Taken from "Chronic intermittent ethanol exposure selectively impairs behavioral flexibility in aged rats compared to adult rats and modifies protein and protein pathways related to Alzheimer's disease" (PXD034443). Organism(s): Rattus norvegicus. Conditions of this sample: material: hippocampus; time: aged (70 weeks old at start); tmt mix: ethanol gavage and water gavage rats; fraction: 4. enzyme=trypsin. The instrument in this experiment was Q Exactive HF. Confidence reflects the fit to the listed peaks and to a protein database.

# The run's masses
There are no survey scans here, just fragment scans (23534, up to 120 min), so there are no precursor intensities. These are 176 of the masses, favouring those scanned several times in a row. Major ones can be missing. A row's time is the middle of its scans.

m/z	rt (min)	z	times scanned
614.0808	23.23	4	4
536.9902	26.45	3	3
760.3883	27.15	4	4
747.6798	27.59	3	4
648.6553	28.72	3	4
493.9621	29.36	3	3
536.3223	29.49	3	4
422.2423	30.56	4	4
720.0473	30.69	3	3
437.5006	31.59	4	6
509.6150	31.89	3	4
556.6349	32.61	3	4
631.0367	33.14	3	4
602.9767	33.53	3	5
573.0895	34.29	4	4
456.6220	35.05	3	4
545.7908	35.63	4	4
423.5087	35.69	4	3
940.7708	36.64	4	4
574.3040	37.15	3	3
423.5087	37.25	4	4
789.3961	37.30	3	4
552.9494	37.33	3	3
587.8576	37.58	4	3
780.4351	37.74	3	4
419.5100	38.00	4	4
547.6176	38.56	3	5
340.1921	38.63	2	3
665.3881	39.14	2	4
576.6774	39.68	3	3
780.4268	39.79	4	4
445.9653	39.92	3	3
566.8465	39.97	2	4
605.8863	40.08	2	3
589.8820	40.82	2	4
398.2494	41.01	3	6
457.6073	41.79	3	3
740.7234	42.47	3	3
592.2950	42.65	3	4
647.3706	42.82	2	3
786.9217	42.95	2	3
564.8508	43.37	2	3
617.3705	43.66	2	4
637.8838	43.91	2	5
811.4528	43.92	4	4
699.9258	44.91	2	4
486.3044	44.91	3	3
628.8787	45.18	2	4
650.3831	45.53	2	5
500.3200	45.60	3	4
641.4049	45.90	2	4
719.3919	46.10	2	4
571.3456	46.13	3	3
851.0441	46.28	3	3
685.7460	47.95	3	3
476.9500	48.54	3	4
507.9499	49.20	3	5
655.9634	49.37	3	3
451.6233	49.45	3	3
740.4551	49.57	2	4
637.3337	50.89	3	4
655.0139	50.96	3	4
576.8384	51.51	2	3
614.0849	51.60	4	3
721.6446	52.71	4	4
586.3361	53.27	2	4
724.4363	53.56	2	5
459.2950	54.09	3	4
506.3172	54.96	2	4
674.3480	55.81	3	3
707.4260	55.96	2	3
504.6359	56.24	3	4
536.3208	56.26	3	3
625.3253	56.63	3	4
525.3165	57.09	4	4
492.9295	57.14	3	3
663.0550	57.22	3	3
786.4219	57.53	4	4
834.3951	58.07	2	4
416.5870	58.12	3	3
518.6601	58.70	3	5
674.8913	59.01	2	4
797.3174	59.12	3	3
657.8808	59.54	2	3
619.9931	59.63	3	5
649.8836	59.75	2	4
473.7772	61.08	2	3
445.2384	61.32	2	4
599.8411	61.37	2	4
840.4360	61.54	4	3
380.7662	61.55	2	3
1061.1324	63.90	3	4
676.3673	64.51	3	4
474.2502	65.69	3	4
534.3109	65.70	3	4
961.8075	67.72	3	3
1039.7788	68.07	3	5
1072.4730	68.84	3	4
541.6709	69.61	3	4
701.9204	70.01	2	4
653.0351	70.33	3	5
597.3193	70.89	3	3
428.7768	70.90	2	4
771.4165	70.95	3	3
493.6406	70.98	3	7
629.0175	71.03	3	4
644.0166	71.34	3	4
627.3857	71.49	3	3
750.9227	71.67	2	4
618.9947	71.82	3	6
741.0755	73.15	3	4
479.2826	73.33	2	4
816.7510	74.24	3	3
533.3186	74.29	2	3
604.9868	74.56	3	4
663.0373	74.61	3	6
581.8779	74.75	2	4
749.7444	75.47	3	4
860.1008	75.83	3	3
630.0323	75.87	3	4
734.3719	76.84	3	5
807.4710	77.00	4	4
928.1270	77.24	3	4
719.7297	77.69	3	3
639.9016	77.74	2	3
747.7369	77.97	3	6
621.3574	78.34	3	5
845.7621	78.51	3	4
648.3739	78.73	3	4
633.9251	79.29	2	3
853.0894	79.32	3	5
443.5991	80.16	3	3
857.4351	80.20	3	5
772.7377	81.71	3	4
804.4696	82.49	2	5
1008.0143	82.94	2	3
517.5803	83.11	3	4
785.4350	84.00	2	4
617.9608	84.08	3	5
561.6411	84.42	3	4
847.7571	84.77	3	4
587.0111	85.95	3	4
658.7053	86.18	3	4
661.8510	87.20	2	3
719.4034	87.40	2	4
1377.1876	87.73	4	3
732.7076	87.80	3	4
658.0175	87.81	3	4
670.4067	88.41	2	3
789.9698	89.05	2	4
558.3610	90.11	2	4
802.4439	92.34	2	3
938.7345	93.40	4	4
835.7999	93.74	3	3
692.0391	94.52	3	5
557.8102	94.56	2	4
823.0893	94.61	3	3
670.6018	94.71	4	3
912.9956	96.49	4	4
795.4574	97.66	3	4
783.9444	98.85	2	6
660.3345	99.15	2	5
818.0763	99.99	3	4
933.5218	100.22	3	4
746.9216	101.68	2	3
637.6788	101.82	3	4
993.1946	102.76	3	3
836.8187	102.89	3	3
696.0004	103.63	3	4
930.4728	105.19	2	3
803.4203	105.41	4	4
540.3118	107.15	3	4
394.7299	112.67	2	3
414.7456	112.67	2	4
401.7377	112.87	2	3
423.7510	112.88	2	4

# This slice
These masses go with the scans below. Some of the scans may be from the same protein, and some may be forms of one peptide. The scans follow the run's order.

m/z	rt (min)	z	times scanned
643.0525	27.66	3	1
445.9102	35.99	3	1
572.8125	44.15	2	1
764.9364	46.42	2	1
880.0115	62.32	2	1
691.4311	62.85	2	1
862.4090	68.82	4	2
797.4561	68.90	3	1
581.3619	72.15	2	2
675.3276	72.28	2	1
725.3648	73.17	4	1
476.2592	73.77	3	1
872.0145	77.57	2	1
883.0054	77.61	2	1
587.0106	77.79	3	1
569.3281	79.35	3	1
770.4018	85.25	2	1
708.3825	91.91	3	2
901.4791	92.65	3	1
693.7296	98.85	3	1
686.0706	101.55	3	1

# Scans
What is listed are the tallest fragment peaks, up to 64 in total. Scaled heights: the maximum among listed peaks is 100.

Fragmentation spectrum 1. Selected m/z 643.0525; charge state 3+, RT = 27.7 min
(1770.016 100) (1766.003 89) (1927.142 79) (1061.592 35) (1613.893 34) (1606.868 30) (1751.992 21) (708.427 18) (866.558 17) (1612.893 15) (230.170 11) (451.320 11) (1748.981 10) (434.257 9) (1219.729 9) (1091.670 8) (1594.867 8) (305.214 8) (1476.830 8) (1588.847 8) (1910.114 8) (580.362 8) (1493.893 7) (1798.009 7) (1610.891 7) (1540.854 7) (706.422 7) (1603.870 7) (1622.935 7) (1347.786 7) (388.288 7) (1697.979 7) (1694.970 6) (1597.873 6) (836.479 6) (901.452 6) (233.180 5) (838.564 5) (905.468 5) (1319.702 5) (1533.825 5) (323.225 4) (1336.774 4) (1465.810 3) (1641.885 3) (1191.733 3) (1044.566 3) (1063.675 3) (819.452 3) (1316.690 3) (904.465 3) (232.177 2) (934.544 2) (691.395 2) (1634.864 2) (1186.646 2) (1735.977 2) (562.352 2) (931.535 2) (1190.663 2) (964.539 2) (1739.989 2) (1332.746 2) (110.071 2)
Identified fragments:
- 305.214: cleaved tag
- 434.257: b1
- 451.320: y1
- 562.352: y2-H2O
- 580.362: y2
- 691.395: y3-NH3
- 708.427: y3
- 819.452: y4-NH3
- 836.479: y4
- 838.564: a2
- 866.558: b2
- 964.539: y5
- 1044.566: y6-NH3
- 1061.592: y6
- 1063.675: a4
- 1091.670: b4
- 1191.733: a5
- 1219.729: b5
- 1347.786: b6
- 1476.830: b7
- 1493.893: y7
- 1927.142: prec
Leading candidate: (+304.21)-EK(+304.21)PQQQEK(+304.21) 99%
Source protein: Neurofilament medium polypeptide (Nefm, P12839)

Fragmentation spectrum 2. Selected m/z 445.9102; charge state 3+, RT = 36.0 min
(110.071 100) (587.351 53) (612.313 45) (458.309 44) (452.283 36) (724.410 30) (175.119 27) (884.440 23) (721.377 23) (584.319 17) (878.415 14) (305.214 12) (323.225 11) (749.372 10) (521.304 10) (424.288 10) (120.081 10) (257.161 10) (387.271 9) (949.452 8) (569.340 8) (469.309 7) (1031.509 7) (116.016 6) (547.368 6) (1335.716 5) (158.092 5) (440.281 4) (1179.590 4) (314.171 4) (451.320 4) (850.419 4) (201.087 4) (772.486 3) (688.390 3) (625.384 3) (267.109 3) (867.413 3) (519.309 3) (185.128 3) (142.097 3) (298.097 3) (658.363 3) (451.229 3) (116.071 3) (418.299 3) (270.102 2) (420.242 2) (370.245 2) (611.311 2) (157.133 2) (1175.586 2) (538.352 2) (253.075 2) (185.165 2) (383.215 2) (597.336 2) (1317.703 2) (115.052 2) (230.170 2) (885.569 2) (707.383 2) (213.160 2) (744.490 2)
Identified fragments:
- 110.071: immonium H
- 120.081: immonium F
- 157.133: int AL-CO
- 158.092: y1-NH3
- 175.119: y1
- 185.128: int AL
- 185.165: int LV-CO
- 201.087: int EA
- 213.160: int LV
- 257.161: y2-NH3
- 267.109: int HE
- 270.102: int C(+57.02)H-CO
- 298.097: int C(+57.02)H
- 305.214: cleaved tag
- 314.171: int EAL
- 370.245: y3-NH3
- 387.271: y3
- 424.288: a1
- 451.229: int HEAL
- 452.283: b1
- 458.309: y4
- 569.340: y5-H2O
- 584.319: a2
- 587.351: y5
- 612.313: b2
- 707.383: y6-NH3
- 721.377: a3
- 724.410: y6
- 749.372: b3
- 850.419: a4
- 867.413: y7-NH3
- 878.415: b4
- 884.440: y7
- 949.452: b5
- 1335.716: prec
Leading candidate: (+304.21)-FC(+57.02)HEALVR 99%
Source protein: Tyrosine-protein phosphatase non-receptor type 23 (Ptpn23, O88902)

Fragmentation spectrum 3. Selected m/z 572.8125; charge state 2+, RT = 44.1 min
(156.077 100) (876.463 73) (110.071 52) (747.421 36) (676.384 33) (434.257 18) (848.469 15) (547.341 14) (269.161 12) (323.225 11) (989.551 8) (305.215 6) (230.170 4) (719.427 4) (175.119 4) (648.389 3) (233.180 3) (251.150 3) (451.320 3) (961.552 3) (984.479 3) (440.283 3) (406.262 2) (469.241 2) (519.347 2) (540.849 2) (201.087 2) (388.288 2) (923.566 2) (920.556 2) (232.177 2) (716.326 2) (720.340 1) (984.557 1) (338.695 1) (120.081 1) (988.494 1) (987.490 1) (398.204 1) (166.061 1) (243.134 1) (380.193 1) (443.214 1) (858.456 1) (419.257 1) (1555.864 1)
Identified fragments:
- 110.071: immonium H
- 156.077: y1
- 201.087: int EA
- 243.134: int IE
- 251.150: y2-H2O
- 269.161: y2
- 305.215: cleaved tag
- 380.193: y3-H2O
- 398.204: y3
- 406.262: a1
- 434.257: b1
- 443.214: int IEAE
- 469.241: y4
- 519.347: a2
- 547.341: b2
- 648.389: a3
- 676.384: b3
- 719.427: a4
- 747.421: b4
- 848.469: a5
- 858.456: b5-H2O
- 876.463: b5
- 961.552: a6
- 989.551: b6
Leading candidate: (+304.21)-EIEAEIH 99%
Source protein: Neurofilament medium polypeptide (Nefm, P12839)

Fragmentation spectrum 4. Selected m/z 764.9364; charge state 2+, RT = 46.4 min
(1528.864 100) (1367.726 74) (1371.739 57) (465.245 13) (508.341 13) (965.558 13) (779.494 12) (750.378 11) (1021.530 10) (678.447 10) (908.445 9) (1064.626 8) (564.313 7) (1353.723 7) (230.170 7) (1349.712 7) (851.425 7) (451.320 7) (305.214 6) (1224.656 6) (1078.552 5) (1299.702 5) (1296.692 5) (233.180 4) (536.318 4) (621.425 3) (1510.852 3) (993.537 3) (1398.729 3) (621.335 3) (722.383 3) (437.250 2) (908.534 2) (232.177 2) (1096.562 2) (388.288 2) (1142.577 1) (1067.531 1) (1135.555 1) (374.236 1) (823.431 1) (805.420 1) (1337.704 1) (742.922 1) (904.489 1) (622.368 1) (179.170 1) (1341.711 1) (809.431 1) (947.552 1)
Identified fragments:
- 305.214: cleaved tag
- 437.250: a1
- 451.320: y1
- 465.245: b1
- 508.341: y2
- 536.318: a2
- 564.313: b2
- 621.335: b3
- 621.425: y3
- 678.447: y4
- 722.383: a4
- 750.378: b4
- 779.494: y5
- 823.431: a5
- 851.425: b5
- 908.445: b6
- 908.534: y6
- 947.552: y7-H2O
- 965.558: y7
- 993.537: a7
- 1021.530: b7
- 1064.626: y8
- 1078.552: b8
- 1528.864: prec
Leading candidate: (+304.21)-C(+57.02)VGETGLGK(+304.21) 70%; or (+304.21)-C(+57.02)VGETGIGK(+304.21) 25%
I/L variants: identical fragment masses.
Source protein: Septin (Septin6, A6JMH0) (or a close relative)

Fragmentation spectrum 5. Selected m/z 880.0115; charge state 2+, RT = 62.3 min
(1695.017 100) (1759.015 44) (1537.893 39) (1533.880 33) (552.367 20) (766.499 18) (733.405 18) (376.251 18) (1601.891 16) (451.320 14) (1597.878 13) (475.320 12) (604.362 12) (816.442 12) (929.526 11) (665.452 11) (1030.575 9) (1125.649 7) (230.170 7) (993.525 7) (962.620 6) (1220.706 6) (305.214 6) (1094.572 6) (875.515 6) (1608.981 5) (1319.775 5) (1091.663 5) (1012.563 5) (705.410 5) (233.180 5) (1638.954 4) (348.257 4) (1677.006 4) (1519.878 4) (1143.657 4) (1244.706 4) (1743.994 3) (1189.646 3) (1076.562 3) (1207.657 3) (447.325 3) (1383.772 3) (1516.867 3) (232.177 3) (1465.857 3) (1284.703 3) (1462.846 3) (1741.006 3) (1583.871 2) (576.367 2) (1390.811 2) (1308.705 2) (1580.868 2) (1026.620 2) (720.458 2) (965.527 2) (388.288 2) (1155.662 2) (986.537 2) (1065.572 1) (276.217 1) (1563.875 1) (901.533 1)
Identified fragments:
- 305.214: cleaved tag
- 348.257: a1
- 376.251: b1
- 447.325: a2
- 451.320: y1
- 475.320: b2
- 552.367: y2
- 576.367: a3
- 604.362: b3
- 665.452: y3
- 705.410: a4
- 733.405: b4
- 766.499: y4
- 816.442: b5-CH4SO
- 929.526: b6-CH4SO
- 962.620: y6-CH4SO
- 965.527: a6
- 993.525: b6
- 1026.620: y6
- 1030.575: b7-CH4SO
- 1076.562: b7-H2O
- 1091.663: y7-CH4SO
- 1094.572: b7
- 1143.657: b8-CH4SO
- 1155.662: y7
- 1189.646: b8-H2O
- 1207.657: b8
- 1220.706: y8-CH4SO
- 1244.706: b9-CH4SO
- 1284.703: y8
- 1308.705: b9
- 1319.775: y9-CH4SO
- 1383.772: y9
- 1759.015: prec
Leading candidate: (+304.21)-AVEEM(+15.99)ITITK(+304.21) 99%
Source protein: Neurofilament medium polypeptide (Nefm, P12839)

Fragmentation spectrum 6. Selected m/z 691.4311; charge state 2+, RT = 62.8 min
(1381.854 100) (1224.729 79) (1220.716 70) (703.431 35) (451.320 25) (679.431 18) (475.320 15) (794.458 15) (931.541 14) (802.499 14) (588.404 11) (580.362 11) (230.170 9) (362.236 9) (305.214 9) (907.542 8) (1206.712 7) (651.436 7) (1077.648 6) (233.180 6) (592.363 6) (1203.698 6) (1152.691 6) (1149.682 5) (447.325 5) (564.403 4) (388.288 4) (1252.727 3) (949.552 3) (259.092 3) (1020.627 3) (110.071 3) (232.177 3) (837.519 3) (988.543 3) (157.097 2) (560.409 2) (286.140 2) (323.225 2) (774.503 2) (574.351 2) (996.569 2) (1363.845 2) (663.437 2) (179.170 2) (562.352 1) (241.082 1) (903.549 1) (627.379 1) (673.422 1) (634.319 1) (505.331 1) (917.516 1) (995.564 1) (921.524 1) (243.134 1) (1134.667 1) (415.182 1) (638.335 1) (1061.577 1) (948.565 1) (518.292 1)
Identified fragments:
- 305.214: cleaved tag
- 362.236: b1
- 447.325: a2
- 451.320: y1
- 475.320: b2
- 560.409: a3
- 562.352: y2-H2O
- 580.362: y2
- 588.404: b3
- 679.431: y3
- 703.431: b4
- 774.503: a5
- 794.458: y4
- 802.499: b5
- 903.549: a6
- 907.542: y5
- 931.541: b6
- 1020.627: y6
- 1381.854: prec
Leading candidate: (+304.21)-GLLDVEK(+304.21) 65%; or (+304.21)-GLIDVEK(+304.21) 30%
I/L variants: identical fragment masses.
Source protein: Guanylate cyclase soluble subunit beta-1 (Gucy1b1, P20595) (or a close relative)

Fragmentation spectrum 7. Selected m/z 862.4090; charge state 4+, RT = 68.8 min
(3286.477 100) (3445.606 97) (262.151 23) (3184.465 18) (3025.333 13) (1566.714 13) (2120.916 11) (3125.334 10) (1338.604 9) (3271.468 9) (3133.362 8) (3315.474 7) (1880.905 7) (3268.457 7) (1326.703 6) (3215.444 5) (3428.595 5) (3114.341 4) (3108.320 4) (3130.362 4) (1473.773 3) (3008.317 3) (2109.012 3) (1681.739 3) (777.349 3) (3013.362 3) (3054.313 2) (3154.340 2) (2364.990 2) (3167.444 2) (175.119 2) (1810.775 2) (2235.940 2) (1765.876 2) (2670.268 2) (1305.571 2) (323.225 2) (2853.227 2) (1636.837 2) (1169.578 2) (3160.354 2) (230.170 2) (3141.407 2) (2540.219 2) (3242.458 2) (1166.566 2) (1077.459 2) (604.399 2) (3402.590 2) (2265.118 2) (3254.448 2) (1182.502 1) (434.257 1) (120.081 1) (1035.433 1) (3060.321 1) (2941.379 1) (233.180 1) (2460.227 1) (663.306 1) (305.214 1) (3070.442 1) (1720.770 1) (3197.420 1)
Identified fragments:
- 120.081: immonium F
- 175.119: y1
- 262.151: y2
- 305.214: cleaved tag
- 434.257: b1
- 663.306: y6
- 777.349: y7
- 1035.433: y9
- 1182.502: y10
- 1326.703: b6
- 1338.604: y11
- 1473.773: b7
- 1566.714: y13
- 1636.837: b8
- 1681.739: y14
- 1765.876: b9
- 1810.775: y15
- 1880.905: b10
- 2109.012: b12
- 2120.916: y17
- 2235.940: y18
- 2265.118: b13
- 2364.990: y19
- 2670.268: b16
- 3013.362: y22
- 3070.442: b20
- 3167.444: b21-H2O
Leading candidate: (+304.21)-ESK(+304.21)EEDFYEDLDRFEENGTQDSR 99%
Source protein: Guanylate cyclase soluble subunit beta-1 (Gucy1b1, P20595)

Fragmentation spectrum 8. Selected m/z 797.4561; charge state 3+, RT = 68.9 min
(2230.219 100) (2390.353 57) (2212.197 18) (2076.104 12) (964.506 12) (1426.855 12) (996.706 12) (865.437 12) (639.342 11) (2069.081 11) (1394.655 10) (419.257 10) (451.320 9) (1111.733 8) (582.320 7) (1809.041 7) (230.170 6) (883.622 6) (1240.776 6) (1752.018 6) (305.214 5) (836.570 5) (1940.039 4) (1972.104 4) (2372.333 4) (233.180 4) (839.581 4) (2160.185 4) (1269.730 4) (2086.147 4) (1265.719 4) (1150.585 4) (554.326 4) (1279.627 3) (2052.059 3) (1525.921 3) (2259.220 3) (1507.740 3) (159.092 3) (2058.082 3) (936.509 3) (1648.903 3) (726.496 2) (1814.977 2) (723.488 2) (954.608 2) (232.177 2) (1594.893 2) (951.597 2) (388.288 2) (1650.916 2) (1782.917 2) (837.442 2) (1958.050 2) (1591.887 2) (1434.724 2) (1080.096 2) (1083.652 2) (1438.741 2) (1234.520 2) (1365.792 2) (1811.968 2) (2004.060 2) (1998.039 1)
Identified fragments:
- 159.092: immonium W
- 305.214: cleaved tag
- 419.257: b1
- 451.320: y1
- 554.326: a2
- 582.320: b2
- 639.342: b3
- 837.442: a5
- 865.437: b5
- 883.622: y2
- 936.509: a6
- 964.506: b6
- 996.706: y3
- 1111.733: y4
- 1150.585: b7
- 1240.776: y5
- 1279.627: b8
- 1394.655: b9
- 1426.855: y6
- 1507.740: b10
- 1525.921: y7
- 1752.018: y9
- 1809.041: y10
- 1940.039: b11
- 1972.104: y11
- 2390.353: prec
Leading candidate: (+304.21)-NYGPEVWEDIK(+304.21)K(+304.21) 99%
Source protein: Guanylate cyclase soluble subunit beta-1 (Gucy1b1, P20595)

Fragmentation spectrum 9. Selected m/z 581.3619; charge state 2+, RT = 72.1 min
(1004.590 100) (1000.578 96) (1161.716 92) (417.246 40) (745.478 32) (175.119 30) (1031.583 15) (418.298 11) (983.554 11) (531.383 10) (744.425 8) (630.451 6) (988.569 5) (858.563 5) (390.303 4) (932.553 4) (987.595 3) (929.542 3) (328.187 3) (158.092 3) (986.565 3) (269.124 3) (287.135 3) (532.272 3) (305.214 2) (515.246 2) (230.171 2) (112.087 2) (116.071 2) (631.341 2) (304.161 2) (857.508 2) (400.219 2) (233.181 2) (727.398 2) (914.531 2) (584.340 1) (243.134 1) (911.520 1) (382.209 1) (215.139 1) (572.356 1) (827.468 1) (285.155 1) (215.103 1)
Identified fragments:
- 112.087: immonium R-NH3
- 158.092: y1-NH3
- 175.119: y1
- 287.135: y2-NH3
- 304.161: y2
- 305.214: cleaved tag
- 328.187: int LVD
- 390.303: a1
- 400.219: y3-NH3
- 417.246: y3
- 418.298: b1
- 515.246: y4-NH3
- 531.383: b2
- 532.272: y4
- 572.356: prec-H2O 2+
- 630.451: b3
- 631.341: y5
- 727.398: y6-NH3
- 744.425: y6
- 745.478: b4
- 858.563: b5
- 1161.716: prec
Leading candidate: (+304.21)-ILVDLER 75%; or (+304.21)-LLVDLER 20%
I/L variants: identical fragment masses.
Source protein: Alpha-1,4 glucan phosphorylase (Pygm, B1WBU9) (or a close relative)

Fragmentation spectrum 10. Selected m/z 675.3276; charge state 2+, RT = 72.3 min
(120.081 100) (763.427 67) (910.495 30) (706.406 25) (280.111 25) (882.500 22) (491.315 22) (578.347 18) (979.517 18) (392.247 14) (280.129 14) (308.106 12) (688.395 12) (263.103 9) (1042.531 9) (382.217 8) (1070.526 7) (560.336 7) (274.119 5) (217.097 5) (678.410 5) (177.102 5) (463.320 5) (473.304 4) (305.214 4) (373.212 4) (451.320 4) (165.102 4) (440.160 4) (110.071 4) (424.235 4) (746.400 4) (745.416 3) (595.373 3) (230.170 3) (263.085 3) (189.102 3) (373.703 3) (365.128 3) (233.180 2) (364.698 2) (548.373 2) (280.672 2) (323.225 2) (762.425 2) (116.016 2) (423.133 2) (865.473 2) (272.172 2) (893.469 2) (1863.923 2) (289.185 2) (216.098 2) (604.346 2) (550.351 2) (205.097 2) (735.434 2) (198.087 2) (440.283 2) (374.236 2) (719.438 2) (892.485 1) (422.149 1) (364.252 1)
Identified fragments:
- 120.081: immonium F
- 177.102: int GF-CO
- 198.087: int SQ-H2O
- 205.097: int GF
- 216.098: int SQ
- 263.103: y2-NH3
- 280.111: int FC(+57.02)-CO
- 280.129: y2
- 305.214: cleaved tag
- 308.106: int FC(+57.02)
- 364.252: a1
- 365.128: int GFC(+57.02)
- 392.247: b1
- 422.149: y3-H2O
- 423.133: y3-NH3
- 440.160: y3
- 463.320: a2
- 473.304: b2-H2O
- 491.315: b2
- 550.351: a3
- 560.336: b3-H2O
- 578.347: b3
- 678.410: a4
- 688.395: b4-H2O
- 706.406: b4
- 735.434: a5
- 745.416: b5-H2O
- 746.400: b5-NH3
- 763.427: b5
- 882.500: a6
- 892.485: b6-H2O
- 893.469: b6-NH3
- 910.495: b6
- 1042.531: a7
- 1070.526: b7
Leading candidate: (+304.21)-SVSQGFC(+57.02)FN 99%
Source protein: Septin (Septin6, A6JMH0)

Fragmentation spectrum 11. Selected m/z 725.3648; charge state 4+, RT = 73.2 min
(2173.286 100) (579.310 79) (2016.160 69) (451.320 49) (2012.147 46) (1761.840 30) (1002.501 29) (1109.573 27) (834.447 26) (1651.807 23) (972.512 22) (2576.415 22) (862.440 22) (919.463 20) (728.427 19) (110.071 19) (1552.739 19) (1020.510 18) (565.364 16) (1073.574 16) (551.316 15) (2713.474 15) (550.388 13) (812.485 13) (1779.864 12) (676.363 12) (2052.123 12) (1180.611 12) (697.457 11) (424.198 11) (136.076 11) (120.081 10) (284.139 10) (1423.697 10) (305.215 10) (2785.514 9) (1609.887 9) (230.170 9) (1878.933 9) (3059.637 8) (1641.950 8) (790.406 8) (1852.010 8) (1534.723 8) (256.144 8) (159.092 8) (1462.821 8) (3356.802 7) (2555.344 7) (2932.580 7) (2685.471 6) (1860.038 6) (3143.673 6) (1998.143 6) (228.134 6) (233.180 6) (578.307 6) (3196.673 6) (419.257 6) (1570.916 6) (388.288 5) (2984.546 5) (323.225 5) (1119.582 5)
Identified fragments:
- 110.071: immonium H
- 120.081: immonium F
- 136.076: immonium Y
- 159.092: immonium W
- 228.134: int VQ
- 256.144: int PW-CO
- 284.139: int PW
- 305.215: cleaved tag
- 451.320: y1
- 550.388: y2
- 551.316: a2
- 579.310: b2
- 676.363: b3
- 697.457: y3
- 812.485: y4
- 834.447: a4
- 862.440: b4
- 919.463: b5
- 972.512: y5
- 1002.501: b6-H2O
- 1020.510: b6
- 1109.573: y6
- 1119.582: b7
- 1180.611: y7
- 1423.697: y9
- 1534.723: y10-H2O
- 1552.739: y10
- 1651.807: y11
- 1761.840: y12-H2O
- 1779.864: y12
- 1878.933: y13
Leading candidate: (+304.21)-Q(-17.03)YPWGTVQVENEAHC(+57.02)DFVK(+304.21) 75%
Source protein: Septin (Septin6, A6JMH0), if the peptide is right

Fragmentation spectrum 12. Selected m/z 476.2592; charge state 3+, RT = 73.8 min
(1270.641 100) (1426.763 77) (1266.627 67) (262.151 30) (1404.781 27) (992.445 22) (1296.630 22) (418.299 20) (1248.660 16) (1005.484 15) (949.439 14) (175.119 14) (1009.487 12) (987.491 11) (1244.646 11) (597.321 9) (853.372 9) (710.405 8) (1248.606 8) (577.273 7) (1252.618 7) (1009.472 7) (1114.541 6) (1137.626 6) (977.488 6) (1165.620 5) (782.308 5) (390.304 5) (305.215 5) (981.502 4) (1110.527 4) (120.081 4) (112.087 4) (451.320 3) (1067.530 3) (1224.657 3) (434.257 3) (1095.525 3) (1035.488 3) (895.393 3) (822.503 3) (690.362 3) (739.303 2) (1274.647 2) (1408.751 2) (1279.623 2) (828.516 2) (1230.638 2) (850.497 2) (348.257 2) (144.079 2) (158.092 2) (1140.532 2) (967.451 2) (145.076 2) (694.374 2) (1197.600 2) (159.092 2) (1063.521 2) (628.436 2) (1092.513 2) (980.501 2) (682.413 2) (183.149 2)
Identified fragments:
- 112.087: immonium R-NH3
- 158.092: y1-NH3
- 159.092: immonium W
- 175.119: y1
- 262.151: y2
- 305.215: cleaved tag
- 390.304: a1
- 418.299: b1
- 577.273: y4
- 628.436: b3
- 782.308: y6-NH3
- 822.503: a5
- 850.497: b5
- 895.393: y7-NH3
- 992.445: y8-NH3
- 1009.472: y8
- 1137.626: a7
- 1165.620: b7
- 1426.763: prec
Leading candidate: (+304.21)-IPLAEWESR, carrying a sodium ion in place of a proton (+21.982 Da) at an undetermined site 90%
Source protein: Cytochrome b-c1 complex subunit 1, mitochondrial (Uqcrc1, Q68FY0)

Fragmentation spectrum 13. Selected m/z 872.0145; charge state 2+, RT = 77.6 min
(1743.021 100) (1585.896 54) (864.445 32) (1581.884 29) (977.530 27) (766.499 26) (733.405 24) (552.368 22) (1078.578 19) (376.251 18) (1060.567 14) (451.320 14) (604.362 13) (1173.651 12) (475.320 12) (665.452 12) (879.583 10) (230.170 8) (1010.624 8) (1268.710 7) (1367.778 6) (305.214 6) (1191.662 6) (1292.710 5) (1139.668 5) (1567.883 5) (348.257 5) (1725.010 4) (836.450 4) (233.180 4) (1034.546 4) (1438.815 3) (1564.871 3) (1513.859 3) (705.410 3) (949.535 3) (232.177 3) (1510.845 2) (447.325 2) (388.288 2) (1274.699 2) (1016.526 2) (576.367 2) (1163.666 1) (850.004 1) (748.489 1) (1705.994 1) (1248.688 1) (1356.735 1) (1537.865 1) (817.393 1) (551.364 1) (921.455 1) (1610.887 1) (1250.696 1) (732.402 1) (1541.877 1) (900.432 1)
Compared with scan 5, this peptide measures about 15.99 Da lighter. Recurring here: scan 5's b1, b2, b3, b4, y1, y2, y3 and y4. Shifted by that mass: that scan's b6 to 977.530, b7 to 1078.578, b8 to 1191.662, b9 to 1292.710, y6 to 1010.624.
Identified fragments:
- 305.214: cleaved tag
- 348.257: a1
- 376.251: b1
- 447.325: a2
- 451.320: y1
- 475.320: b2
- 552.368: y2
- 576.367: a3
- 604.362: b3
- 665.452: y3
- 705.410: a4
- 733.405: b4
- 748.489: y4-H2O
- 766.499: y4
- 836.450: a5
- 864.445: b5
- 879.583: y5
- 949.535: a6
- 977.530: b6
- 1010.624: y6
- 1060.567: b7-H2O
- 1078.578: b7
- 1139.668: y7
- 1163.666: a8
- 1173.651: b8-H2O
- 1191.662: b8
- 1250.696: y8-H2O
- 1268.710: y8
- 1274.699: b9-H2O
- 1292.710: b9
- 1367.778: y9
- 1743.021: prec
Leading candidate: (+304.21)-AVEEMITITK(+304.21) 99%
Source protein: Neurofilament medium polypeptide (Nefm, P12839)

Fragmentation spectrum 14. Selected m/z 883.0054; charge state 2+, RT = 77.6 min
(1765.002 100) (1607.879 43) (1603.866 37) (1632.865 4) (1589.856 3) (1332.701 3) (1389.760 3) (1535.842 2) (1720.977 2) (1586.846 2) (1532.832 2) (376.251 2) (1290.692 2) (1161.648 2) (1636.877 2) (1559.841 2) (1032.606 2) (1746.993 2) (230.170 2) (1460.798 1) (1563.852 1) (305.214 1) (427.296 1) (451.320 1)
Identified fragments:
- 305.214: cleaved tag
- 376.251: b1
- 451.320: y1
- 1161.648: y7
- 1290.692: y8
- 1389.760: y9
- 1765.002: prec
Leading candidate: (+304.21)-AVEEMITITK(+304.21) plus a sodium ion in place of a proton (+21.982 Da), site not determined 40%
Source protein: Neurofilament medium polypeptide (Nefm, P12839), if the peptide is right

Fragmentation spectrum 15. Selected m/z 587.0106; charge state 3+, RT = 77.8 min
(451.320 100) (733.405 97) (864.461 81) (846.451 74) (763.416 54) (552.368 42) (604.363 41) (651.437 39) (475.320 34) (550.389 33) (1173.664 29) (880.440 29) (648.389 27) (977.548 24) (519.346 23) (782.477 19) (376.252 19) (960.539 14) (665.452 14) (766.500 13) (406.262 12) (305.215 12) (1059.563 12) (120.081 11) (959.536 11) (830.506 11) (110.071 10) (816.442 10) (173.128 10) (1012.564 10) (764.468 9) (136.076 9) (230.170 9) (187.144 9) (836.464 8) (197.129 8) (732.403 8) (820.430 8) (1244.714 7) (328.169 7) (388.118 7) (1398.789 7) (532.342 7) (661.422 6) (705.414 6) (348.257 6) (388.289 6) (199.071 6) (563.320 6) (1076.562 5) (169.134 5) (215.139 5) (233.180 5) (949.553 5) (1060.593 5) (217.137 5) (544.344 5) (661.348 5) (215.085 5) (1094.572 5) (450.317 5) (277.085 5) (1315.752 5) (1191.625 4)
The same neutral mass as scan 5, at another charge, but 15 min later. Recurring here: that scan's b2, b3, b4, b7, y1, y2, y3 and y4.
Identified fragments:
- 305.215: cleaved tag
- 348.257: a1
- 376.252: b1
- 451.320: y1
- 475.320: b2
- 552.368: y2
- 604.363: b3
- 665.452: y3
- 705.414: a4
- 733.405: b4
- 766.500: y4
- 816.442: b5-CH4SO
- 880.440: b5
- 1076.562: b7-H2O
- 1094.572: b7
- 1244.714: b9-CH4SO
Leading candidate: (+304.21)-AVEEM(+15.99)ITITK(+304.21) 99%
Source protein: Neurofilament medium polypeptide (Nefm, P12839)
Likely co-fragmented peptide: (+304.21)-TIEDTLMTVK(+304.21) (3+), giving b2 519.346, y2 550.389, b3 648.389, y3 651.437, b4 763.416, y4 782.477, b5 864.461, b6 977.548

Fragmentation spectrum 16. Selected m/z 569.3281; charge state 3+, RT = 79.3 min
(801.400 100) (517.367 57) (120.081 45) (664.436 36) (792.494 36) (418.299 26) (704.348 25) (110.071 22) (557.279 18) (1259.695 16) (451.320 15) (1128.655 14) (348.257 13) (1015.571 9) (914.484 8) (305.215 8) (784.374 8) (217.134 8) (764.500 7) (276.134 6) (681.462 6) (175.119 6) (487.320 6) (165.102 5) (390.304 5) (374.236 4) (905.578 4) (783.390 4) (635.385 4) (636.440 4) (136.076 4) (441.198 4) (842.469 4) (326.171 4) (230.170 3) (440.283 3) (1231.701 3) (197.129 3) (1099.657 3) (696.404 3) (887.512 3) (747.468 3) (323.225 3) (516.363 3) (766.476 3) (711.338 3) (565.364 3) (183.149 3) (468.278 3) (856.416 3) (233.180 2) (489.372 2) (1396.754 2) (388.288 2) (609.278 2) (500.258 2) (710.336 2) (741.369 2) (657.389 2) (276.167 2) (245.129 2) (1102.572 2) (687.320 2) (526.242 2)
Identified fragments:
- 110.071: immonium H
- 120.081: immonium F
- 175.119: y1
- 217.134: int PF-CO
- 245.129: int PF
- 276.134: int FQ
- 276.167: y2
- 305.215: cleaved tag
- 390.304: a1
- 418.299: b1
- 489.372: a2
- 500.258: y4
- 517.367: b2
- 526.242: int PFGSH
- 557.279: y5
- 636.440: a3
- 664.436: b3
- 687.320: y6-NH3
- 704.348: y6
- 764.500: a4
- 783.390: y7-H2O
- 784.374: y7-NH3
- 792.494: b4
- 801.400: y7
- 905.578: b5
- 914.484: y8
Leading candidate: (+304.21)-LVFQLPFGSHTR 99%
Source protein: Type II inositol 1,4,5-trisphosphate 5-phosphatase (Inpp5b, D4A2N2)

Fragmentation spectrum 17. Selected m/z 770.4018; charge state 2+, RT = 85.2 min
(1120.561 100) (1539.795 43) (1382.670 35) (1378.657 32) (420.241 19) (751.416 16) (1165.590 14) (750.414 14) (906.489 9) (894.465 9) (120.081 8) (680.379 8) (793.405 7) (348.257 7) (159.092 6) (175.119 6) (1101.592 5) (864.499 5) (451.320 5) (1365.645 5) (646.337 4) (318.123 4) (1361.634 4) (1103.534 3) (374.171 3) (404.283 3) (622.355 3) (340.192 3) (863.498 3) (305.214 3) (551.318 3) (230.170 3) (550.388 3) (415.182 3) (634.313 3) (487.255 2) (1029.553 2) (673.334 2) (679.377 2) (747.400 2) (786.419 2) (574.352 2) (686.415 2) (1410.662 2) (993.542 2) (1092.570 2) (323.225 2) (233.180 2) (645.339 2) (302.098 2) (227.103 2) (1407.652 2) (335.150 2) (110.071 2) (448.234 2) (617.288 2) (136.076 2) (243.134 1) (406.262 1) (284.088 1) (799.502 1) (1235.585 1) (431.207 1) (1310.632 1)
Identified fragments:
- 120.081: immonium F
- 159.092: immonium W
- 175.119: y1
- 227.103: int PE
- 305.214: cleaved tag
- 318.123: y2-NH3
- 335.150: y2
- 374.171: int PEF
- 420.241: b1
- 431.207: y3-NH3
- 448.234: y3
- 487.255: int PEFL
- 617.288: y4-NH3
- 634.313: y4
- 646.337: b3
- 673.334: int PEFLW
- 747.400: y5
- 786.419: int PEFLWL
- 793.405: b4
- 894.465: y6
- 906.489: b5
- 1092.570: b6
- 1103.534: y8-NH3
- 1120.561: y8
- 1539.795: prec
Leading candidate: (+304.21)-DPEFLWLC(+57.02)R 99%
Source protein: Type II inositol 1,4,5-trisphosphate 5-phosphatase (Inpp5b, D4A2N2)

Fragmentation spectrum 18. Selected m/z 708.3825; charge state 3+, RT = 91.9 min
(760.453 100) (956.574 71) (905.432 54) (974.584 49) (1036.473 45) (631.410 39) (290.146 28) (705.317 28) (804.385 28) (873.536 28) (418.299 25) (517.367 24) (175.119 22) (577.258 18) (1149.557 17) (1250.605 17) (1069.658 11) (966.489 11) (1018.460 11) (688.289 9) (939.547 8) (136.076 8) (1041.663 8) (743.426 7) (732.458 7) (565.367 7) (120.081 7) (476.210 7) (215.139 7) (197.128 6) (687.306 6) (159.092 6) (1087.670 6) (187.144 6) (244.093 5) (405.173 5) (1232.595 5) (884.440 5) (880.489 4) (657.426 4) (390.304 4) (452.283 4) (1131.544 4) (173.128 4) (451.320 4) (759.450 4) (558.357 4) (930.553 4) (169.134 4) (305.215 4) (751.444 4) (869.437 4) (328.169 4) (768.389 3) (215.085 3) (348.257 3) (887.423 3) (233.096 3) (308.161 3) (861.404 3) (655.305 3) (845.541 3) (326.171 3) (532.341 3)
Identified fragments:
- 175.119: y1
- 187.144: int LT-CO
- 197.128: int LT-H2O
- 215.085: int MT-H2O
- 215.139: int LT
- 233.096: int MT
- 244.093: int NE
- 290.146: y2
- 305.215: cleaved tag
- 390.304: a1
- 405.173: y3
- 418.299: b1
- 476.210: y4
- 517.367: b2
- 577.258: y5
- 631.410: b3
- 687.306: y6-H2O
- 688.289: y6-NH3
- 705.317: y6
- 732.458: a4
- 743.426: b4-NH3
- 760.453: b4
- 804.385: y7
- 845.541: a5
- 873.536: b5
- 887.423: y8-H2O
- 905.432: y8
- 956.574: b6-H2O
- 974.584: b6
- 1018.460: y9-H2O
- 1036.473: y9
- 1069.658: b7-H2O
- 1087.670: b7
- 1131.544: y10-H2O
- 1149.557: y10
- 1232.595: y11-H2O
- 1250.605: y11
Leading candidate: (+304.21)-IVNELTLMTVQTADDR 99%
Source protein: Type II inositol 1,4,5-trisphosphate 5-phosphatase (Inpp5b, D4A2N2)

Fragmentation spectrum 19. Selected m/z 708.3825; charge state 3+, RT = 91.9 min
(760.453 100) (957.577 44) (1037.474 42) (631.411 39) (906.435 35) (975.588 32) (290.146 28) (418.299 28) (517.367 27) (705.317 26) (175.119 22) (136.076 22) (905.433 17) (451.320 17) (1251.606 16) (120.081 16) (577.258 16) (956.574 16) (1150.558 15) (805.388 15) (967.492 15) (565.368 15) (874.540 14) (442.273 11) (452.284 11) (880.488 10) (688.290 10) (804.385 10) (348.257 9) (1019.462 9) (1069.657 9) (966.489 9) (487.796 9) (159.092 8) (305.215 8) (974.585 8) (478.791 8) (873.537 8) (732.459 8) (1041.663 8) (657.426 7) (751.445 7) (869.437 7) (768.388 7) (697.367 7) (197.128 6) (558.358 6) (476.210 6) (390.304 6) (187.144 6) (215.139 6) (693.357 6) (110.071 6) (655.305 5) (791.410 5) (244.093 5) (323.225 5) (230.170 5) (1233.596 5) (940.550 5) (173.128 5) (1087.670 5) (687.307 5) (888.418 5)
The same precursor as scan 18 and at about the same time. Recurring here: scan 18's b7, y1, y2, y4, y5, y6, y7 and y8.
Identified fragments:
- 175.119: y1
- 187.144: int LT-CO
- 197.128: int LT-H2O
- 215.139: int LT
- 244.093: int NE
- 290.146: y2
- 305.215: cleaved tag
- 390.304: a1
- 418.299: b1
- 476.210: y4
- 517.367: b2
- 577.258: y5
- 631.411: b3
- 687.307: y6-H2O
- 688.290: y6-NH3
- 705.317: y6
- 732.459: a4
- 760.453: b4
- 804.385: y7
- 873.537: b5
- 905.433: y8
- 956.574: b6-H2O
- 974.585: b6
- 1069.657: b7-H2O
- 1087.670: b7
Leading candidate: (+304.21)-IVNELTLMTVQTADDR 99%
Source protein: Type II inositol 1,4,5-trisphosphate 5-phosphatase (Inpp5b, D4A2N2)

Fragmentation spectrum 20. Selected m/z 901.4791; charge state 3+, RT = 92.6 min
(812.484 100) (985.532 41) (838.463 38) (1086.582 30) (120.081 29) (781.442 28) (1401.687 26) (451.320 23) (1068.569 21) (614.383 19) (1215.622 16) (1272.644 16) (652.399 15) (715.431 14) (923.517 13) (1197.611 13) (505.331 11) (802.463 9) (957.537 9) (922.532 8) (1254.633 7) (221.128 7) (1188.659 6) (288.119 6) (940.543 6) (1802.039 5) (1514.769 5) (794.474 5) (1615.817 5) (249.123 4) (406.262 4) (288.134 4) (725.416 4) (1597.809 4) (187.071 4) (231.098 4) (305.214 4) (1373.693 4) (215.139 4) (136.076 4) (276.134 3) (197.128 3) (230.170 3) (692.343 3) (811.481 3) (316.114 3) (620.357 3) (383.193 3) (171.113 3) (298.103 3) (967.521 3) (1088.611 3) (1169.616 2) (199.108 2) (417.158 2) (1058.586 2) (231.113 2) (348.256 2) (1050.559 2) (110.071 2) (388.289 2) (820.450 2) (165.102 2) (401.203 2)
Identified fragments:
- 120.081: immonium F
- 136.076: immonium Y
- 171.113: int PT-CO
- 187.071: int EG
- 197.128: int IT-H2O
- 199.108: int PT
- 215.139: int IT
- 221.128: int FT-CO
- 231.098: int TE
- 231.113: int FT-H2O
- 249.123: int FT
- 276.134: int FQ
- 288.119: int TEG
- 298.103: int EGE-H2O
- 305.214: cleaved tag
- 316.114: int EGE
- 401.203: int GEIT
- 406.262: b1
- 451.320: y1
- 505.331: b2
- 614.383: y2
- 652.399: b3
- 715.431: y3
- 781.442: b4
- 794.474: y4-H2O
- 812.484: y4
- 820.450: b5-H2O
- 838.463: b5
- 922.532: y5-H2O
- 923.517: y5-NH3
- 940.543: y5
- 957.537: a6
- 967.521: b6-H2O
- 985.532: b6
- 1058.586: a7
- 1068.569: b7-H2O
- 1086.582: b7
- 1188.659: y7
- 1197.611: b8-H2O
- 1215.622: b8
- 1254.633: b9-H2O
- 1272.644: b9
- 1373.693: a10
- 1401.687: b10
- 1514.769: b11
- 1597.809: b12-H2O
- 1615.817: b12
Leading candidate: (+304.21)-TVFEGFTEGEITFQPTYK(+304.21) 99%
Source protein: Type II inositol 1,4,5-trisphosphate 5-phosphatase (Inpp5b, D4A2N2)

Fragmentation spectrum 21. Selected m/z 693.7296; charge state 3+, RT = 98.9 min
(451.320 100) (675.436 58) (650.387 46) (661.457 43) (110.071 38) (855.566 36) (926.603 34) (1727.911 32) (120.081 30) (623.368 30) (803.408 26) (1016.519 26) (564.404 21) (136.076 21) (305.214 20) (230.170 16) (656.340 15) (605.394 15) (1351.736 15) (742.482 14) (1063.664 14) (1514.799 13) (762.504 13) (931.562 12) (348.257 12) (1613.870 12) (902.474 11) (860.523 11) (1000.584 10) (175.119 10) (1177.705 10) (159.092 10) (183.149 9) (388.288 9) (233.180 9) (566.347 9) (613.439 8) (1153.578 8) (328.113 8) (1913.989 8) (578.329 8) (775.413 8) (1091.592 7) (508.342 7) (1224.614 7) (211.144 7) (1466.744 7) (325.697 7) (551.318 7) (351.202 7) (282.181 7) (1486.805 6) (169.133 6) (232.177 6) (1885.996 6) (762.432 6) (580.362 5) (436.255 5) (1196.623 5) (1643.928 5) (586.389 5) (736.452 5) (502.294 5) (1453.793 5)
Identified fragments:
- 110.071: immonium H
- 120.081: immonium F
- 136.076: immonium Y
- 175.119: y1
- 305.214: cleaved tag
- 436.255: b1
- 613.439: y5
- 656.340: b3
- 742.482: y6
- 775.413: a4
- 803.408: b4
- 855.566: y7
- 902.474: b5
- 926.603: y8
- 1016.519: b6
- 1063.664: y9
- 1153.578: b7
- 1177.705: y10
- 1196.623: a8
- 1224.614: b8
- 1466.744: b10
- 1643.928: y14
Leading candidate: (+304.21)-MYGFVNHALELLVIR 99%
Source protein: Guanylate cyclase soluble subunit beta-1 (Gucy1b1, P20595)

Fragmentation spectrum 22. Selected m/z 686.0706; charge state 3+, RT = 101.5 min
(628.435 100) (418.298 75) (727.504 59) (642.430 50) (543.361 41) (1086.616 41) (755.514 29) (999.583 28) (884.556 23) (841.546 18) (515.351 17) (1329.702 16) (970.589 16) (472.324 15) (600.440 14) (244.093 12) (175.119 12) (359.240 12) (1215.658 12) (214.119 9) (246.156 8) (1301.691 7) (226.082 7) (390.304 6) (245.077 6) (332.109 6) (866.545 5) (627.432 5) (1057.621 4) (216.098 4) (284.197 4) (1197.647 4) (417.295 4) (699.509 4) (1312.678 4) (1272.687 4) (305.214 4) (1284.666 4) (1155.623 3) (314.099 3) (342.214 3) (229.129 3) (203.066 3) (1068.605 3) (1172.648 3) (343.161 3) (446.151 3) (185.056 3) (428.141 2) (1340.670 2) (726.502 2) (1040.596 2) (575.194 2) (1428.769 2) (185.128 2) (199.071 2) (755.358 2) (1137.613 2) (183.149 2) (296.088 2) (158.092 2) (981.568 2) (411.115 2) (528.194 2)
Identified fragments:
- 158.092: y1-NH3
- 175.119: y1
- 185.056: int SD-H2O
- 185.128: int AI
- 203.066: int SD
- 214.119: int VN
- 216.098: int NE-CO
- 226.082: int NE-H2O
- 229.129: y2-NH3
- 244.093: int NE
- 245.077: int DE
- 246.156: y2
- 284.197: int LVA
- 305.214: cleaved tag
- 314.099: int ESD-H2O
- 332.109: int ESD
- 342.214: y3-NH3
- 343.161: int VNE
- 359.240: y3
- 390.304: a1
- 418.298: b1
- 446.151: int NESD
- 472.324: y4
- 515.351: b2
- 543.361: y5
- 600.440: a3
- 628.435: b3
- 642.430: y6
- 699.509: a4
- 727.504: b4
- 755.514: y7
- 841.546: b5
- 866.545: y8-H2O
- 884.556: y8
- 970.589: b6
- 981.568: y9-H2O
- 999.583: y9
- 1040.596: b7-NH3
- 1057.621: b7
- 1068.605: y10-H2O
- 1086.616: y10
- 1155.623: b8-NH3
- 1172.648: b8
- 1197.647: y11-H2O
- 1215.658: y11
- 1284.666: b9-NH3
- 1301.691: b9
- 1312.678: y12-NH3
- 1329.702: y12
- 1428.769: y13
Leading candidate: (+304.21)-LPIVNESDELVAIIAR 99%
Source protein: Inosine-5'-monophosphate dehydrogenase 2 (Impdh2, E9PU28)

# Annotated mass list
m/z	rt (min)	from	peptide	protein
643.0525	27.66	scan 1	(+304.21)-EK(+304.21)PQQQEK(+304.21)	Nefm
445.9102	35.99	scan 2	(+304.21)-FC(+57.02)HEALVR	Ptpn23
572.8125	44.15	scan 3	(+304.21)-EIEAEIH	Nefm
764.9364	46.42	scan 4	(+304.21)-C(+57.02)VGETGLGK(+304.21) (I or L uncertain)	Septin6 (or a close relative)
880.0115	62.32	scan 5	(+304.21)-AVEEM(+15.99)ITITK(+304.21)	Nefm
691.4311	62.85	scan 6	(+304.21)-GLLDVEK(+304.21) (I or L uncertain)	Gucy1b1 (or a close relative)
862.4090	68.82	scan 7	(+304.21)-ESK(+304.21)EEDFYEDLDRFEENGTQDSR	Gucy1b1
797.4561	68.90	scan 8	(+304.21)-NYGPEVWEDIK(+304.21)K(+304.21)	Gucy1b1
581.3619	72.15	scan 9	(+304.21)-ILVDLER (I or L uncertain)	Pygm (or a close relative)
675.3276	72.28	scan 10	(+304.21)-SVSQGFC(+57.02)FN	Septin6
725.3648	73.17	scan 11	(+304.21)-Q(-17.03)YPWGTVQVENEAHC(+57.02)DFVK(+304.21) (uncertain)	Septin6, if the peptide is right
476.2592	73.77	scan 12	(+304.21)-IPLAEWESR with a sodium ion in place of a proton (+21.982 Da); the site is not settled	Uqcrc1
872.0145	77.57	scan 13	(+304.21)-AVEEMITITK(+304.21)	Nefm
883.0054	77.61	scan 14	(+304.21)-AVEEMITITK(+304.21), carrying a sodium ion in place of a proton (+21.982 Da) at an undetermined site (only a guess)	Nefm, if the peptide is right
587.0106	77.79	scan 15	(+304.21)-AVEEM(+15.99)ITITK(+304.21)	Nefm
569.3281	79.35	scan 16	(+304.21)-LVFQLPFGSHTR	Inpp5b
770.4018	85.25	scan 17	(+304.21)-DPEFLWLC(+57.02)R	Inpp5b
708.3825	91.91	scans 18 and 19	(+304.21)-IVNELTLMTVQTADDR	Inpp5b
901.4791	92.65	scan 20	(+304.21)-TVFEGFTEGEITFQPTYK(+304.21)	Inpp5b
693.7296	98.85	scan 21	(+304.21)-MYGFVNHALELLVIR	Gucy1b1
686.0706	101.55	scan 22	(+304.21)-LPIVNESDELVAIIAR	Impdh2

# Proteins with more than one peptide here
- Scans 1, 3, 5, 13 and 15: 3 peptides of Neurofilament medium polypeptide (Nefm, P12839). These scans cover residues 127-133, 673-682 and 695-702 of its 846 residues. Scan 14 may belong here too.
- Scans 4 and 10: 2 peptides of Septin (Septin6, A6JMH0). These scans cover residues 36-44 and 47-55 of its 434 residues. 1 of the peptides could also come from a close relative. Scan 11 may belong here too.
- Scans 6, 7, 8 and 21: 4 peptides of Guanylate cyclase soluble subunit beta-1 (Gucy1b1, P20595). These scans cover residues 1-27, 185-207 and 283-289 of its 619 residues. 1 of the peptides could also come from a close relative.
- Scans 16, 17, 18, 19 and 20: 4 peptides of Type II inositol 1,4,5-trisphosphate 5-phosphatase (Inpp5b, D4A2N2). These scans cover residues 108-119, 138-146, 569-586 and 808-823 of its 996 residues.